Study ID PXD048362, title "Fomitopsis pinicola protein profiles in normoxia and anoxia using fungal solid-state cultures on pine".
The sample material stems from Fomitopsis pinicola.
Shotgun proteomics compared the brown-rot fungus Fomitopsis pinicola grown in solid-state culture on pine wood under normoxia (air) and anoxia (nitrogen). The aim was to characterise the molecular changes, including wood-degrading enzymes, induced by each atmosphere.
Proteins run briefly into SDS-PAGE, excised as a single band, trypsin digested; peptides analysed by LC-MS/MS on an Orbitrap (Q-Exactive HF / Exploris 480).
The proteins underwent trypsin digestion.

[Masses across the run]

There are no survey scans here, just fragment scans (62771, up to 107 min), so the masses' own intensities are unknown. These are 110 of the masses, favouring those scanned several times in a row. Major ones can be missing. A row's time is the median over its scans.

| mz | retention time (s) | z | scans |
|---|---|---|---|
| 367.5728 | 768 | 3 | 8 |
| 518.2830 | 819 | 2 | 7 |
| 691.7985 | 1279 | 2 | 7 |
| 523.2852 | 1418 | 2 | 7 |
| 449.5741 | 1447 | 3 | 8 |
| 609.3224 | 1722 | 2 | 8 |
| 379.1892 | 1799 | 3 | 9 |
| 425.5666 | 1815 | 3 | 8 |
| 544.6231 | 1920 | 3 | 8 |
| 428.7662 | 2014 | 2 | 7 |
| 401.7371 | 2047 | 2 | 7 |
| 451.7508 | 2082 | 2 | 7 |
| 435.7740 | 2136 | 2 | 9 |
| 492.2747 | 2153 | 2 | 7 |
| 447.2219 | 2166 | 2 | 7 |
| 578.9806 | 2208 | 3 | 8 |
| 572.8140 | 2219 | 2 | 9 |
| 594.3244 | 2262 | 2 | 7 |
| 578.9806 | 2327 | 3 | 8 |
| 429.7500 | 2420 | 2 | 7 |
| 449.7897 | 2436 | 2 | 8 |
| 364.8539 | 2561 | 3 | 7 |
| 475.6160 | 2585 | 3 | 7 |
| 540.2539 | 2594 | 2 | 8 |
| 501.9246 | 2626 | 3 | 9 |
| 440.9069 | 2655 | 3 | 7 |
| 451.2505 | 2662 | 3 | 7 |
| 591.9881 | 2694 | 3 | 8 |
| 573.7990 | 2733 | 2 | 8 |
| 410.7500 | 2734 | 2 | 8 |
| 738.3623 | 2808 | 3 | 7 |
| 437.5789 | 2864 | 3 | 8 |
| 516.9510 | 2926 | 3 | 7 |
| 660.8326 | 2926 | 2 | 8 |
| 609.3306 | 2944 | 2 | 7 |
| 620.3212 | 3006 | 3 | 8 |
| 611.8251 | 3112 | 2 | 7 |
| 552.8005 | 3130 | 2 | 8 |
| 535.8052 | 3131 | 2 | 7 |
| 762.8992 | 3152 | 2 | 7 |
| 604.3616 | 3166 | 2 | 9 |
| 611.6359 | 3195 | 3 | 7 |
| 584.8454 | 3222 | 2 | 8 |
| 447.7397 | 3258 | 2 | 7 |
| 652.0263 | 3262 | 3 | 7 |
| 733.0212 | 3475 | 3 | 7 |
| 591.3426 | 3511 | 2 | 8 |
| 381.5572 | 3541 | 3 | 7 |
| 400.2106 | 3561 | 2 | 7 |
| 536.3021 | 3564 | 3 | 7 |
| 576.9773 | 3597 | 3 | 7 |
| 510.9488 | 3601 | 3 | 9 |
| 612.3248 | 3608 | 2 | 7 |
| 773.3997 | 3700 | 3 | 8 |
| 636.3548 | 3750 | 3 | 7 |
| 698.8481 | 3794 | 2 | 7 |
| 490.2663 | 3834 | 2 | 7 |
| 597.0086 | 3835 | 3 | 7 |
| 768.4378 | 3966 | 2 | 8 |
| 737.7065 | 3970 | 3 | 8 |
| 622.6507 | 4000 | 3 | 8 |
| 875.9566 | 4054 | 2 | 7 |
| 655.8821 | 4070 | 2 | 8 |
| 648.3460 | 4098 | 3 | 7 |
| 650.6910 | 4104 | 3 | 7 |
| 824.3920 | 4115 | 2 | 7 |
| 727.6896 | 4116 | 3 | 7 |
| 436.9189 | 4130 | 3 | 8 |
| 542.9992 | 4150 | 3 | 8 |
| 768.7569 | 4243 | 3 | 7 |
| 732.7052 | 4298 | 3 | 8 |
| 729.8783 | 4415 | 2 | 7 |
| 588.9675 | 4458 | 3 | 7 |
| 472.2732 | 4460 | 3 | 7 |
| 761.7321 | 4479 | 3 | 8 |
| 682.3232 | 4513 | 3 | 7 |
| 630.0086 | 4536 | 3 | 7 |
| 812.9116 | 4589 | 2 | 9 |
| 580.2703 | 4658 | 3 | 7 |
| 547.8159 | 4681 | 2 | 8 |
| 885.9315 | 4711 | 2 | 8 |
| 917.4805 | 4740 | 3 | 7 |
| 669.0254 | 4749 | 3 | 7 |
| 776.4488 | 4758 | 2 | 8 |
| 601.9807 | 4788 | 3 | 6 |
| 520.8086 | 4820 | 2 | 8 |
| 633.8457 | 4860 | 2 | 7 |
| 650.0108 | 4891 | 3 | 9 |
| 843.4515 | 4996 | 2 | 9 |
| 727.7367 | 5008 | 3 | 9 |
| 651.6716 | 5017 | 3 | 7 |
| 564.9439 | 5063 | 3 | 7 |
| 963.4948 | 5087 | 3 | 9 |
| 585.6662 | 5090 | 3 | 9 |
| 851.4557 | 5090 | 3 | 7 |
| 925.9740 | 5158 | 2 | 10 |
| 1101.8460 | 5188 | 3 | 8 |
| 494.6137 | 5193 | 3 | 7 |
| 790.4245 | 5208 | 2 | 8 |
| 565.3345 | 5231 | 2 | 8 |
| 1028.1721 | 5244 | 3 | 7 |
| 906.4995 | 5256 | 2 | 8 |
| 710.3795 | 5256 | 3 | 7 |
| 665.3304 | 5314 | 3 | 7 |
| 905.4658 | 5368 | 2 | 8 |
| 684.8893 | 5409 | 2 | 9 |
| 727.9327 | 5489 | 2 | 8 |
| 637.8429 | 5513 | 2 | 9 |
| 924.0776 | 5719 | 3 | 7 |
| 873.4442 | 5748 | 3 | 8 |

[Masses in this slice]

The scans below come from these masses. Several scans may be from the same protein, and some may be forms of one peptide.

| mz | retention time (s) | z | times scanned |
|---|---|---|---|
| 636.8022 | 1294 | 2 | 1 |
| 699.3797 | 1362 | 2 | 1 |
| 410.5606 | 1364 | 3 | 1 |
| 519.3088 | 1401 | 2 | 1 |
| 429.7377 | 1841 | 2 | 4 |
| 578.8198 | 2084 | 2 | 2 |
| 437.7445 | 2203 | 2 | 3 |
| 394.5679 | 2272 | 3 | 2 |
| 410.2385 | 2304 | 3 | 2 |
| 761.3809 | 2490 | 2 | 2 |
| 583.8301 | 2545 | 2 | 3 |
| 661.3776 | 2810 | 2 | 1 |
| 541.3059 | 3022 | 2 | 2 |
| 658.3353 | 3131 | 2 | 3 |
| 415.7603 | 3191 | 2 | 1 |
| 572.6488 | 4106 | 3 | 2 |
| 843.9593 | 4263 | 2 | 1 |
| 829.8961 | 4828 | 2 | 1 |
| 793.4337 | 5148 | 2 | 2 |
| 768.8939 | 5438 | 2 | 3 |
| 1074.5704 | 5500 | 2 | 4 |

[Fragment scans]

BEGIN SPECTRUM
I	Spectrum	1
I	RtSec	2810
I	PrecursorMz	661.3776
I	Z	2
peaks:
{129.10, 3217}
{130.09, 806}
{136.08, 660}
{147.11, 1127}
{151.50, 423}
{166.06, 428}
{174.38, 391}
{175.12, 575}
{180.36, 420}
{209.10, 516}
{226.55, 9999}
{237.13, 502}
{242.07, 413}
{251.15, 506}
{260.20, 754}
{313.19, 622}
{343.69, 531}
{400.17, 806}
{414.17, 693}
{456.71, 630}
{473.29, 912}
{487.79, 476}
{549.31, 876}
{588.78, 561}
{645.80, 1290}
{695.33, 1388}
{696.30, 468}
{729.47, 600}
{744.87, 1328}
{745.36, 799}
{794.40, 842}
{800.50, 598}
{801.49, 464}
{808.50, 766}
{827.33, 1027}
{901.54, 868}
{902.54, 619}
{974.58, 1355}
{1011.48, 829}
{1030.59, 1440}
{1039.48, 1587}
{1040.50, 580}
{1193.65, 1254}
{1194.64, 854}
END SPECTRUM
Fragment ions: y1 at 175.12; y7 at 729.47; y8 at 800.50; y9 at 901.54; y10 at 1030.59; y11 at 1193.65; imm. Y at 136.08
Likeliest peptide: KYETAVSVVLGR
Confidence: 90%

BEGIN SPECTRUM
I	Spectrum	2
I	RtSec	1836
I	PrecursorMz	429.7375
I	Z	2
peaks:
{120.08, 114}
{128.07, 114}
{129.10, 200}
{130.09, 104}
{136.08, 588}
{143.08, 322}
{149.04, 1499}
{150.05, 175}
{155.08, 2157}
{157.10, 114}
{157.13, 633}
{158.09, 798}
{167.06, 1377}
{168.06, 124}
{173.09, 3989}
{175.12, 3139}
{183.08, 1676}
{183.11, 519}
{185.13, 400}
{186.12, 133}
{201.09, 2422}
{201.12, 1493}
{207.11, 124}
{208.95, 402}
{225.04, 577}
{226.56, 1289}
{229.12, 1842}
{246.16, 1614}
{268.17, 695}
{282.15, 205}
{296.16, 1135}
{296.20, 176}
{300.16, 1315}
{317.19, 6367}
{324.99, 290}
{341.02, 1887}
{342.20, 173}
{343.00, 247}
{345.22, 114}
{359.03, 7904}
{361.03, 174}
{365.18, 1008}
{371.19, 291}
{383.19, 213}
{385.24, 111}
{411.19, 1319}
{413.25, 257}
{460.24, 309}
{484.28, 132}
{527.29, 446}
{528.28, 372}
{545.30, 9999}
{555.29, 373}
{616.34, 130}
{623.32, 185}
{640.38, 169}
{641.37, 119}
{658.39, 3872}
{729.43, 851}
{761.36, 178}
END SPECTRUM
Fragment ions: y1 at 175.12; y2 at 246.16; y3 at 317.19; y5 at 545.30; y6 at 658.39; y7 at 729.43; b2 at 201.09; y1-NH3 at 158.09; y3-NH3 at 300.16; y4-NH3 at 413.25; y5-H2O at 527.29; y6-H2O at 640.38; b2-H2O at 183.08; b3-H2O at 296.16; b4-H2O at 411.19; a2 at 173.09; int(AA) at 143.08; int(AL-CO) at 157.13; int(AL) at 185.13; int(LD-CO) at 201.12; int(LD) at 229.12; int(LDI) at 342.20; int(DIAA) at 371.19
Likeliest peptide: EALDIAAR
Confidence: 98%

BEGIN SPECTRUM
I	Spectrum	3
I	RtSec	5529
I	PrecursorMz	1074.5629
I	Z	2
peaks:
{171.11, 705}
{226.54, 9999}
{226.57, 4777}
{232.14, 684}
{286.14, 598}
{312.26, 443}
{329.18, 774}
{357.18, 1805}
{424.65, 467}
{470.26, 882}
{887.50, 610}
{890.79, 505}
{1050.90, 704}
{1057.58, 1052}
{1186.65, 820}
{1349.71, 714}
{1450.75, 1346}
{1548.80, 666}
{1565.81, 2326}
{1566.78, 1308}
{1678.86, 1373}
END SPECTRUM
Fragment ions: y2 at 232.14; y8 at 887.50; y11 at 1186.65; y12 at 1349.71; y13 at 1450.75; y15 at 1678.86; b2 at 171.11; b3 at 286.14; b4 at 357.18; b5 at 470.26; a4 at 329.18
Likeliest peptide: GLDALLDTYEGLEKGEIVGR
Confidence: 99%

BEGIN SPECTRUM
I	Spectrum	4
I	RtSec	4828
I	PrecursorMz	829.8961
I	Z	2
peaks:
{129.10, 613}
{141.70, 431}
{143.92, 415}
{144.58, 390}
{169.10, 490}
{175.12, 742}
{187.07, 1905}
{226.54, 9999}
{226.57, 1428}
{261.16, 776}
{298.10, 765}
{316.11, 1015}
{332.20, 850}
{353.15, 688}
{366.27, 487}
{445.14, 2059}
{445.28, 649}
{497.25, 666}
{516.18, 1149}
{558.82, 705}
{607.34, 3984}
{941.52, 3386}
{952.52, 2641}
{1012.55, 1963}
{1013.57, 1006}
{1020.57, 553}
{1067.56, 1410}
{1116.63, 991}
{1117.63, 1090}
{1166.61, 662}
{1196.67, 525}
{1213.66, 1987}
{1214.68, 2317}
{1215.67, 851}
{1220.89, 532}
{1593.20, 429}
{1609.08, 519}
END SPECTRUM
Fragment ions: y1 at 175.12; y8 at 952.52; y9 at 1067.56; y10 at 1166.61
Likeliest peptide: SGGGSM(+15.99)VDPLTFAFTR
Confidence: 90%
Another precursor seems to contribute: EEGM(+15.99)ALAPWNVLAGGK (2+, m/z 829.91): y3 at 261.16; b3 at 316.11; y4 at 332.20; y5 at 445.28; y9 at 941.52; y10 at 1012.55; y12 at 1196.67

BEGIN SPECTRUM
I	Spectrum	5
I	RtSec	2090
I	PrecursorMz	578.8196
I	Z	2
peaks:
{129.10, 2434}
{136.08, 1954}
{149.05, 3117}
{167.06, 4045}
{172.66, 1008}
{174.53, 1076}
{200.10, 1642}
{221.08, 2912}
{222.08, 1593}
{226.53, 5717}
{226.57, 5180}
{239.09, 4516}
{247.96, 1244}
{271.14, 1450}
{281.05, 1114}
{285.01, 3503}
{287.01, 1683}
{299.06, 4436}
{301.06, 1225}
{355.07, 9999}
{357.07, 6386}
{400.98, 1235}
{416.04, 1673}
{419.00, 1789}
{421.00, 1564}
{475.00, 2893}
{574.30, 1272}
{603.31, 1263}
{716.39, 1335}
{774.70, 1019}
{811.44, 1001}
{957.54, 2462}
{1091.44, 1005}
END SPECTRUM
Fragment ions: y5 at 603.31; y6 at 716.39; y9 at 957.54; b2 at 200.10; b3 at 271.14
Likeliest peptide: AQAAVLAVEER
Confidence: 90%

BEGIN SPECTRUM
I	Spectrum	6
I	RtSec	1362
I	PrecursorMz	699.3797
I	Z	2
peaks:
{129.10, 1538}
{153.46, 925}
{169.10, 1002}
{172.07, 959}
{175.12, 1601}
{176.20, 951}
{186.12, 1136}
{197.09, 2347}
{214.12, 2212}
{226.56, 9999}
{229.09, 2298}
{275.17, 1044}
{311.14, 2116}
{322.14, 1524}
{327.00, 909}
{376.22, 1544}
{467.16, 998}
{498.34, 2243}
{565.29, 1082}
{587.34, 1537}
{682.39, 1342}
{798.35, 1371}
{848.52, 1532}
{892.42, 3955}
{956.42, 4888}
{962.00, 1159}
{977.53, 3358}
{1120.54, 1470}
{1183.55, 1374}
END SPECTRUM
Fragment ions: no assignments
Likeliest peptide: unidentified
Seems to contain ions of: VNGGLGTSM(+15.99)GMTGAK (2+, m/z 698.83): b2 at 214.12; y3 at 275.17; y4 at 376.22; y8 at 798.35; y10 at 956.42; y13 at 1183.55

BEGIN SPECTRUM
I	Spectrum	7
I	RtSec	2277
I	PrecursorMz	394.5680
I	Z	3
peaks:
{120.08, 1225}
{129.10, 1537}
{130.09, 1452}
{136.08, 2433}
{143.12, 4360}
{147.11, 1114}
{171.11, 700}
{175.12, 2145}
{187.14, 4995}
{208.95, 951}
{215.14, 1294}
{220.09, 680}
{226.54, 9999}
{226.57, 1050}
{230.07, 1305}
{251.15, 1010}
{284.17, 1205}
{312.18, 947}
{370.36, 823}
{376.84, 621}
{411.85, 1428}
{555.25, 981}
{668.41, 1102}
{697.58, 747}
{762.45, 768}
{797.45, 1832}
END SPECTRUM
Fragment ions: y1 at 147.11; y2 at 284.17; y6 at 668.41; y7 at 797.45; b2 at 171.11; y1-H2O at 129.10; y1-NH3 at 130.09; a2 at 143.12
Likeliest peptide: AVTLEGTIIHK
Confidence: 99%

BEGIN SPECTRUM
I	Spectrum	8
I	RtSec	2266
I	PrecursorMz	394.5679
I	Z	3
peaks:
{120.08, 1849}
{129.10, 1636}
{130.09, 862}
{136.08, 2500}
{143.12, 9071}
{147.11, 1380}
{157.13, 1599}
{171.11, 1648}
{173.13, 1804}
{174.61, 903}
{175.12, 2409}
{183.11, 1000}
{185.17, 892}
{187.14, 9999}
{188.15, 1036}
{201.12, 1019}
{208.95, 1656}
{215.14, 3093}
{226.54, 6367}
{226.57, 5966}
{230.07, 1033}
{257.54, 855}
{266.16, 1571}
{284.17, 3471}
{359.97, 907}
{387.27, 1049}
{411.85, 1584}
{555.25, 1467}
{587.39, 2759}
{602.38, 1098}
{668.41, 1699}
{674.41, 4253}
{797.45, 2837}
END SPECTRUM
The same precursor as scan 7 and at about the same time. Recurring here: scan 7's b2, y1, y2, y6 and y7.
Fragment ions: y1 at 147.11; y2 at 284.17; y6 at 668.41; y7 at 797.45; b2 at 171.11; y1-H2O at 129.10; y1-NH3 at 130.09; y2-H2O at 266.16; a2 at 143.12
Likeliest peptide: AVTLEGTIIHK
Confidence: 99%

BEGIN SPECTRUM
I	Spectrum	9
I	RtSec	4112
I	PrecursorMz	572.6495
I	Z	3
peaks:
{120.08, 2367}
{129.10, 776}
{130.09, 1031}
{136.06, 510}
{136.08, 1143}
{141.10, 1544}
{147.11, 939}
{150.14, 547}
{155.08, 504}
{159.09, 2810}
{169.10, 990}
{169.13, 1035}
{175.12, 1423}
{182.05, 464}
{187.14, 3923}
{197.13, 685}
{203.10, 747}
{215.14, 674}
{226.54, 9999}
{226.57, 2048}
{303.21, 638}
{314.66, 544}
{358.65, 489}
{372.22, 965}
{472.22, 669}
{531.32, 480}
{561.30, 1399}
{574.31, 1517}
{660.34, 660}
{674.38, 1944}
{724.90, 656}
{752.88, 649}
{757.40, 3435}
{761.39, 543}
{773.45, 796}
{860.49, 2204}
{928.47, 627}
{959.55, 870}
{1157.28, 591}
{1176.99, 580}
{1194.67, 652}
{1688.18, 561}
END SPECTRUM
Fragment ions: y1 at 175.12; y2 at 303.21; y4 at 561.30; y5 at 674.38; y6 at 773.45; y7 at 860.49; y8 at 959.55; y13^2 at 724.90; b2 at 169.10; b8 at 757.40; a2 at 141.10; imm. F at 120.08
Likeliest peptide: APVGPTSFVSVLEEKR
Confidence: 99%

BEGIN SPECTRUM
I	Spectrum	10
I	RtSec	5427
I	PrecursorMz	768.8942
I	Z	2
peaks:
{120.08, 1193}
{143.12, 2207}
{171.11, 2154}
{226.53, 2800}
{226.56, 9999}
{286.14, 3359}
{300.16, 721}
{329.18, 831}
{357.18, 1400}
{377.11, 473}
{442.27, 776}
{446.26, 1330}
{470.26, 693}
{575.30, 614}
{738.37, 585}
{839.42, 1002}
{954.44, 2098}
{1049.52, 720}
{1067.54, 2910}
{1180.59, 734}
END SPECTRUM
Compared with scan 3, this peptide measures about 611.34 Da lighter. The peaks in common include that scan's b2, b3, b4 and b5. Moved by the same mass: scan 3's y11 to 575.30 (y5 here), y12 to 738.37 (y6 here), y13 to 839.42 (y7 here), y15 to 1067.54 (y9 here).
Fragment ions: y4 at 446.26; y5 at 575.30; y6 at 738.37; y7 at 839.42; y8 at 954.44; y9 at 1067.54; y10 at 1180.59; b2 at 171.11; b3 at 286.14; b4 at 357.18; b5 at 470.26; y9-H2O at 1049.52; a2 at 143.12; a4 at 329.18; a5 at 442.27; int(LDA) at 300.16
Likeliest peptide: GLDALLDTYEGLEK
Confidence: 99%

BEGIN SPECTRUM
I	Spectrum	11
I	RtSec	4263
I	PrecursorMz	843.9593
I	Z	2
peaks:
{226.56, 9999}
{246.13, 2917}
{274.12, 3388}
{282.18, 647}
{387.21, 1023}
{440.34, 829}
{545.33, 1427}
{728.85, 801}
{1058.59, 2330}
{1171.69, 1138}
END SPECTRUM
Fragment ions: y5 at 545.33; y11 at 1058.59; b2 at 274.12; b3 at 387.21; a2 at 246.13
Likeliest peptide: C(+57.02)LIELGLASNAPTTVK
Confidence: 90%

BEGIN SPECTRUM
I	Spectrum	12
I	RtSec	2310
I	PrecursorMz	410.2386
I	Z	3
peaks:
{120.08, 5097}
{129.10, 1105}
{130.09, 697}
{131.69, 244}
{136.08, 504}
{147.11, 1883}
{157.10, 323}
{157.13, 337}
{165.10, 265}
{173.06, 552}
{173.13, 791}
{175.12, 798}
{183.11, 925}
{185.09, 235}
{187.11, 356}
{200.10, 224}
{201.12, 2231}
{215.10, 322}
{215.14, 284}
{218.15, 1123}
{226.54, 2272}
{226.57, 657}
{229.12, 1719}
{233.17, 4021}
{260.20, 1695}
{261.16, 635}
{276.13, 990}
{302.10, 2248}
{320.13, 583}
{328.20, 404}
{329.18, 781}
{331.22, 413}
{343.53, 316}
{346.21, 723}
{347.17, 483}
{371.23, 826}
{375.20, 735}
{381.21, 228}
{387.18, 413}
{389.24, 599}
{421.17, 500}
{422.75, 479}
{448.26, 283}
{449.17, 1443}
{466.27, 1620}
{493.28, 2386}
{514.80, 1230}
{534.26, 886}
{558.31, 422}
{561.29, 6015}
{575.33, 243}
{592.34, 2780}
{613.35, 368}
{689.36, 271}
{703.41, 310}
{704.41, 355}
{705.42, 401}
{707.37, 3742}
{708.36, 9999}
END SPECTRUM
Fragment ions: y1 at 175.12; y2 at 331.22; y7^2 at 422.75; y8^2 at 466.27; y9^2 at 514.80; y9^3 at 343.53; y10^2 at 558.31; b2 at 201.12; b2-H2O at 183.11; a2 at 173.13
Likeliest peptide: LSPSTLLADRR
Confidence: 90%
Another precursor seems to contribute: LDVFQAK (2+, m/z 410.73): y1 at 147.11; y2 at 218.15; b2 at 229.12; y3 at 346.21; y4 at 493.28; y5 at 592.34; y6 at 707.37

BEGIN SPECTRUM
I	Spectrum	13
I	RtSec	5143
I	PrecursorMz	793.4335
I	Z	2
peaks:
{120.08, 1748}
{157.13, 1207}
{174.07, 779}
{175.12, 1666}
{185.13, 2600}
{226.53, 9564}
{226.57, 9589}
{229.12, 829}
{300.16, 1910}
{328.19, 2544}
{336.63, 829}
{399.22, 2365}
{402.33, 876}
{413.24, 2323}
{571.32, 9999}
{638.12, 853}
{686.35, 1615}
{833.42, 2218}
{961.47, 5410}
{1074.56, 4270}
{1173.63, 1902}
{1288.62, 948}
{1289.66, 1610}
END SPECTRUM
Fragment ions: y1 at 175.12; y5 at 571.32; y6 at 686.35; y7 at 833.42; y8 at 961.47; y9 at 1074.56; y10 at 1173.63; b2 at 185.13; b4 at 413.24; a2 at 157.13; int(AID) at 300.16; int(IDV) at 328.19; int(AIDV) at 399.22; imm. F at 120.08
Likeliest peptide: LAIDVIQFDPAVER
Confidence: 98%

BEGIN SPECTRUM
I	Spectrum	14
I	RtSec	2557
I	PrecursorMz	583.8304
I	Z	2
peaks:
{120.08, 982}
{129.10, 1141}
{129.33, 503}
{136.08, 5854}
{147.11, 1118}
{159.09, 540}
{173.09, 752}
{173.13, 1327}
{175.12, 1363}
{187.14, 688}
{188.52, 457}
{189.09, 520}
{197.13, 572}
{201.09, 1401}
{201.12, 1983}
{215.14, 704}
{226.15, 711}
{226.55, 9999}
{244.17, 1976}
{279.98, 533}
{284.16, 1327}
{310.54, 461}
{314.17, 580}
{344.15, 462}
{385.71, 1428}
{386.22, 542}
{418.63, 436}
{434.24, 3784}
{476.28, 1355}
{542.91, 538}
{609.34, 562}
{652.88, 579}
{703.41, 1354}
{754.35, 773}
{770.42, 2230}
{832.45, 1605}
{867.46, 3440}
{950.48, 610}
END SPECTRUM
Fragment ions: y1 at 175.12; y7 at 770.42; y7^2 at 385.71; y8 at 867.46; y8^2 at 434.24; b2 at 201.12; b5-H2O at 476.28; a2 at 173.13
Likeliest peptide: SIVPPGAQLER
Confidence: 90%

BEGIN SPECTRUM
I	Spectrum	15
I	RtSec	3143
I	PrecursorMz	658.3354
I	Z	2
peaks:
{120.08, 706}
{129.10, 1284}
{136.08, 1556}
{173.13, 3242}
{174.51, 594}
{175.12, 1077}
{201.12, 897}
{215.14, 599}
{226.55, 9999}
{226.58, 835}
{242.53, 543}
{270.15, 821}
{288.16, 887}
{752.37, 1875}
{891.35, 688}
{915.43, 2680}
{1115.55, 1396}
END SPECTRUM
Fragment ions: y1 at 175.12; y7 at 752.37; y8 at 915.43; y10 at 1115.55; b2 at 201.12; b3 at 288.16; b3-H2O at 270.15; a2 at 173.13; imm. Y at 136.08
Likeliest peptide: SISIYGSYVGNR
Confidence: 90%

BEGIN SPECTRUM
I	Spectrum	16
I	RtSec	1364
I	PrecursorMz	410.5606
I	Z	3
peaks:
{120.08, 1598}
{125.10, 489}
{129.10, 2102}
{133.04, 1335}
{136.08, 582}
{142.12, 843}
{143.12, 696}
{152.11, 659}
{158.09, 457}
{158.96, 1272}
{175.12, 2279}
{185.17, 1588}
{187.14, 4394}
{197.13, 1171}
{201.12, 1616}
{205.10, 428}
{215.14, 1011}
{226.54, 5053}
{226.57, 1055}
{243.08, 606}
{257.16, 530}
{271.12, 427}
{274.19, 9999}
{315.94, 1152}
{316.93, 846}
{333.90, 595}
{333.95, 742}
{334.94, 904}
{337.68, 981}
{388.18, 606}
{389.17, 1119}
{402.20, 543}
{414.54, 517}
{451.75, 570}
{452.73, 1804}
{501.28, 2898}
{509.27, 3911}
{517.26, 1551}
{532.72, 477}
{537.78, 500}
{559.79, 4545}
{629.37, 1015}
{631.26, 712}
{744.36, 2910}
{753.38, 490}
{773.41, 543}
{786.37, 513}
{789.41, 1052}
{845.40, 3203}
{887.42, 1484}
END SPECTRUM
Fragment ions: y1 at 175.12; y4 at 501.28; y5 at 629.37; y6 at 789.41; y7^2 at 451.75; y8^2 at 509.27; y1-NH3 at 158.09; a2 at 185.17; imm. C(cam) at 133.04
Likeliest peptide: VIDLC(+57.02)KPTQR
Confidence: 99%

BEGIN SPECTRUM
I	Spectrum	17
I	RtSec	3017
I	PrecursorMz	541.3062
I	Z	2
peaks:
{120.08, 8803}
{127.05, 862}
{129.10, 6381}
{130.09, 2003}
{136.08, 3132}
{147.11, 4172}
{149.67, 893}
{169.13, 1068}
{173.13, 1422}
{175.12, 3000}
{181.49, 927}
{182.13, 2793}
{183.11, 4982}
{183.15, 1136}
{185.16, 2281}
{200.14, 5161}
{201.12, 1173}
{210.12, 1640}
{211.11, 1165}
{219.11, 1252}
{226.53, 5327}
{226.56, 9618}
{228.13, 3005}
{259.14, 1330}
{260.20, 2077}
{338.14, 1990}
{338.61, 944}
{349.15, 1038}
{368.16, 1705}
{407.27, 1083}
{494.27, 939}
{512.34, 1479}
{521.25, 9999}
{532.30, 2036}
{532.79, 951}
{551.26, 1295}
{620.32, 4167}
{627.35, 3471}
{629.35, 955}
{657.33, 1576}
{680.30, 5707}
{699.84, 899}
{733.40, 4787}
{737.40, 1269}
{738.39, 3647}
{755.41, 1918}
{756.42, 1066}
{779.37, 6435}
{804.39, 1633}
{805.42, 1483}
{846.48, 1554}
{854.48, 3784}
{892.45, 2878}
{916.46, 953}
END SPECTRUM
Fragment ions: y1 at 147.11; y2 at 260.20; y3 at 407.27; y5 at 627.35; y6 at 755.41; y7 at 854.48; b2 at 228.13; y1-H2O at 129.10; y1-NH3 at 130.09; y6-NH3 at 738.39; b2-H2O at 210.12; b2-NH3 at 211.11; b5-H2O at 494.27; b6-H2O at 657.33; b7-H2O at 804.39; a2 at 200.14; parent-H2O^2 at 532.30; parent-NH3^2 at 532.79; int(QGY) at 349.15; int(GYF) at 368.16; imm. F at 120.08; imm. Y at 136.08
Likeliest peptide: QVVQGYFLK
Confidence: 99%
Another precursor seems to contribute: AHEVNEVILVGGMTR (3+, m/z 542.29): y1 at 175.12; b3 at 338.14; y5 at 521.25; b5 at 551.26; y6 at 620.32; b6 at 680.30; y7 at 733.40; b7 at 779.37; b8 at 892.45

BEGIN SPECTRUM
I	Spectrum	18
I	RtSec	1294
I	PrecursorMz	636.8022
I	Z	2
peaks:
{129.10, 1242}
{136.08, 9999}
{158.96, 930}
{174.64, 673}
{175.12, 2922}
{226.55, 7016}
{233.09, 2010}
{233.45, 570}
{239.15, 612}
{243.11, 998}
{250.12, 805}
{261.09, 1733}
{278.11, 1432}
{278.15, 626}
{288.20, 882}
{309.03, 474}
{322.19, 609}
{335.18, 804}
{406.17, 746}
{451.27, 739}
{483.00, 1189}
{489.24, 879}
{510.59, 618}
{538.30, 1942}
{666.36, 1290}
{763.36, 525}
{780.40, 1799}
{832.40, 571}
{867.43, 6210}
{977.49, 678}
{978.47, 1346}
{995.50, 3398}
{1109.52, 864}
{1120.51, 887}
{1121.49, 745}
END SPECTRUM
Fragment ions: y1 at 175.12; y2 at 288.20; y3 at 451.27; y4 at 538.30; y5 at 666.36; y6 at 780.40; y7 at 867.43; y8 at 995.50; y9 at 1109.52; b2 at 278.11; b3 at 406.17; y6-NH3 at 763.36; y8-H2O at 977.49; y8-NH3 at 978.47; y8-H2O^2 at 489.24; b2-NH3 at 261.09; a2 at 250.12; int(NQ) at 243.11; imm. Y at 136.08
Likeliest peptide: YNQSNQSYLR
Confidence: 99%

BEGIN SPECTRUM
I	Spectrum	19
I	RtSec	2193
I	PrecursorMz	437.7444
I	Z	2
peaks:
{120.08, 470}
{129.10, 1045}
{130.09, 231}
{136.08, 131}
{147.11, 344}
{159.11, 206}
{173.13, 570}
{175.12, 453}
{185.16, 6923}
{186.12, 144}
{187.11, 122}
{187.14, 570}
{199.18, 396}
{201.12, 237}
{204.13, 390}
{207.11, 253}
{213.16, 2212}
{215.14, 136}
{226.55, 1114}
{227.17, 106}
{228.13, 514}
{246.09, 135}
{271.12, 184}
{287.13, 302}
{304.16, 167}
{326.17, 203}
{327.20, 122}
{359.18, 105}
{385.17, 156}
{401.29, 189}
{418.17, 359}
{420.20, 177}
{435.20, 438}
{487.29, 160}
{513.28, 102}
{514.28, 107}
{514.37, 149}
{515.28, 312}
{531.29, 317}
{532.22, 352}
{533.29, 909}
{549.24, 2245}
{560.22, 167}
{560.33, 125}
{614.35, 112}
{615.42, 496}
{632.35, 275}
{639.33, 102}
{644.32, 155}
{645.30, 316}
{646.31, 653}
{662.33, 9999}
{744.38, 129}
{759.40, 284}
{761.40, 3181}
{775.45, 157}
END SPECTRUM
Fragment ions: y2 at 304.16; y3 at 435.20; y4 at 549.24; y5 at 662.33; y6 at 761.40; b2 at 213.16; y2-NH3 at 287.13; y3-NH3 at 418.17; y4-NH3 at 532.22; y5-H2O at 644.32; y5-NH3 at 645.30; a2 at 185.16; int(LN) at 228.13; int(NM) at 246.09; int(VLN) at 327.20; int(LNM) at 359.18; int(LNMR) at 515.28
Likeliest peptide: IVLNMRE
Confidence: 95%

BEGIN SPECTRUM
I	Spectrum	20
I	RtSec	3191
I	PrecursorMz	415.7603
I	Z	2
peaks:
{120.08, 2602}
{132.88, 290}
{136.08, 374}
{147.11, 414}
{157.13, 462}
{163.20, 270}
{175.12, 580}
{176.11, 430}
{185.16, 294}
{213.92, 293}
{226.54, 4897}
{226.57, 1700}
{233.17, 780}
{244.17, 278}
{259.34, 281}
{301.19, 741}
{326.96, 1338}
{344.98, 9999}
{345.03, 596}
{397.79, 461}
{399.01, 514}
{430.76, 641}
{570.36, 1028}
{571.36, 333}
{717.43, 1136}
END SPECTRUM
Fragment ions: y1 at 147.11; y2 at 244.17; y3 at 301.19; y6 at 570.36; y7 at 717.43; a2 at 233.17; imm. F at 120.08
Likeliest peptide: IFGVIGPK
Confidence: 55%
Also possible: LFGVVAPK (30%)

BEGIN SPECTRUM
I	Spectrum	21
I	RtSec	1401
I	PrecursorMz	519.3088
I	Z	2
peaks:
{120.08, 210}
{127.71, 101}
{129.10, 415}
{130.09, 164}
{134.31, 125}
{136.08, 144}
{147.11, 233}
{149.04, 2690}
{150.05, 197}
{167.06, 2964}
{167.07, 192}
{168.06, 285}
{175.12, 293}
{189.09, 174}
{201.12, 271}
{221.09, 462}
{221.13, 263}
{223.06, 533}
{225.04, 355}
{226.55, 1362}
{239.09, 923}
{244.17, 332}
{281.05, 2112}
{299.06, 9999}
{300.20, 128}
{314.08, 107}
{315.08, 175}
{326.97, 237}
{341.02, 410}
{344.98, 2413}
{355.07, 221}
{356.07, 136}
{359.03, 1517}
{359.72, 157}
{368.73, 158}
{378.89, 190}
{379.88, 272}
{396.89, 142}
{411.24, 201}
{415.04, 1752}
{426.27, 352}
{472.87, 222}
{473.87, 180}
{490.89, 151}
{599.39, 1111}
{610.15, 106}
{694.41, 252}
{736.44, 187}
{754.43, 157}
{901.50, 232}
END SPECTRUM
Fragment ions: y1 at 175.12; y5 at 599.39; y5^2 at 300.20; y6 at 736.44; y6^2 at 368.73; b2 at 189.09; y6-H2O^2 at 359.72
Likeliest peptide: STIHPILTR
Confidence: 90%

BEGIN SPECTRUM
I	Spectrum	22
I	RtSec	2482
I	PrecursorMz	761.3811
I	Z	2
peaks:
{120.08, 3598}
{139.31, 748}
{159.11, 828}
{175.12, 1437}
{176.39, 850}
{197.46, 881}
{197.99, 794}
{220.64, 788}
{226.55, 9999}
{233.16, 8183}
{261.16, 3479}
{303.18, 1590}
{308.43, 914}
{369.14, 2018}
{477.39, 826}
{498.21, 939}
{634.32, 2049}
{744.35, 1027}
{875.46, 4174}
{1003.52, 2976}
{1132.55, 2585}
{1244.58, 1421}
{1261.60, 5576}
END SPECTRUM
Fragment ions: y1 at 175.12; y2 at 303.18; y5 at 634.32; y7 at 875.46; y8 at 1003.52; y9 at 1132.55; y10 at 1261.60; b2 at 261.16; y6-H2O at 744.35; y10-NH3 at 1244.58; a2 at 233.16; imm. F at 120.08
Likeliest peptide: FIEEQLQTTEQR
Confidence: 99%

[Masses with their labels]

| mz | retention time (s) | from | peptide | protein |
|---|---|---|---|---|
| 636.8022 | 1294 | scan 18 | YNQSNQSYLR | Vesicle tethering protein Uso1/P115-like head domain-containing protein (S8EB10) |
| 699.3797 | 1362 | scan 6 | not assigned | - |
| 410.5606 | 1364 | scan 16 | VIDLC(+57.02)KPTQR | Structural maintenance of chromosomes protein (S8F320) |
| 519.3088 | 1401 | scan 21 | STIHPILTR | Vesicle tethering protein Uso1/P115-like head domain-containing protein (S8EB10) |
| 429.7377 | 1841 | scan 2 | EALDIAAR | alcohol dehydrogenase (S8FQI9) |
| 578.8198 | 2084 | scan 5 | AQAAVLAVEER | Structural maintenance of chromosomes protein (S8F320) |
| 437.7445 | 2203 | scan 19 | IVLNMRE | alcohol dehydrogenase (S8FQI9) |
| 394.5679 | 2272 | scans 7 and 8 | AVTLEGTIIHK | Structural maintenance of chromosomes protein (S8F320) |
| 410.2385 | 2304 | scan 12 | LSPSTLLADRR | Vesicle tethering protein Uso1/P115-like head domain-containing protein (S8EB10) |
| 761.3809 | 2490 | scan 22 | FIEEQLQTTEQR | Structural maintenance of chromosomes protein (S8F320) |
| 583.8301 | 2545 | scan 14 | SIVPPGAQLER | Vesicle tethering protein Uso1/P115-like head domain-containing protein (S8EB10) |
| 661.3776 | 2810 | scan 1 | KYETAVSVVLGR | Structural maintenance of chromosomes protein (S8F320) |
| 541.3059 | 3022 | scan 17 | QVVQGYFLK | Vesicle tethering protein Uso1/P115-like head domain-containing protein (S8EB10) |
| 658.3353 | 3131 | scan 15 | SISIYGSYVGNR | alcohol dehydrogenase (S8FQI9) |
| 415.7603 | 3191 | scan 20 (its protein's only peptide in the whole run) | IFGVIGPK (uncertain) | Acyl-CoA N-acyltransferase (A0A165L8L2), if the peptide is right (rests on one peptide) |
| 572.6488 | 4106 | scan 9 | APVGPTSFVSVLEEKR | Vesicle tethering protein Uso1/P115-like head domain-containing protein (S8EB10) |
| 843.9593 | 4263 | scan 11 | C(+57.02)LIELGLASNAPTTVK | Vesicle tethering protein Uso1/P115-like head domain-containing protein (S8EB10) |
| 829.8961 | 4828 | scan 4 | SGGGSM(+15.99)VDPLTFAFTR | Vesicle tethering protein Uso1/P115-like head domain-containing protein (S8EB10) |
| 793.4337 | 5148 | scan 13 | LAIDVIQFDPAVER | Structural maintenance of chromosomes protein (S8F320) |
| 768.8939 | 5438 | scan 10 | GLDALLDTYEGLEK | alcohol dehydrogenase (S8FQI9) |
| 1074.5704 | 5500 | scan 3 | GLDALLDTYEGLEKGEIVGR | alcohol dehydrogenase (S8FQI9) |

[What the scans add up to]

- Scans 1, 5, 7, 8, 13, 16 and 22: 6 peptides of Structural maintenance of chromosomes protein (FOMPIDRAFT_1038255, S8F320, Fomitopsis schrenkii). These scans cover residues 396-406, 534-555, 609-622, 653-663 and 835-846 of its 1238 residues.
- Scans 2, 3, 10, 15 and 19: 5 peptides of alcohol dehydrogenase (FOMPIDRAFT_1023704, S8FQI9, Fomitopsis schrenkii). These scans cover residues 300-311, 316-323 and 334-360 of its 360 residues.
- Scans 4, 9, 11, 12, 14, 17, 18 and 21: 8 peptides of Vesicle tethering protein Uso1/P115-like head domain-containing protein (FOMPIDRAFT_1060413, S8EB10, Fomitopsis schrenkii). These scans cover residues 32-42, 152-176, 239-248, 303-334, 486-496 and 625-633 of its 832 residues.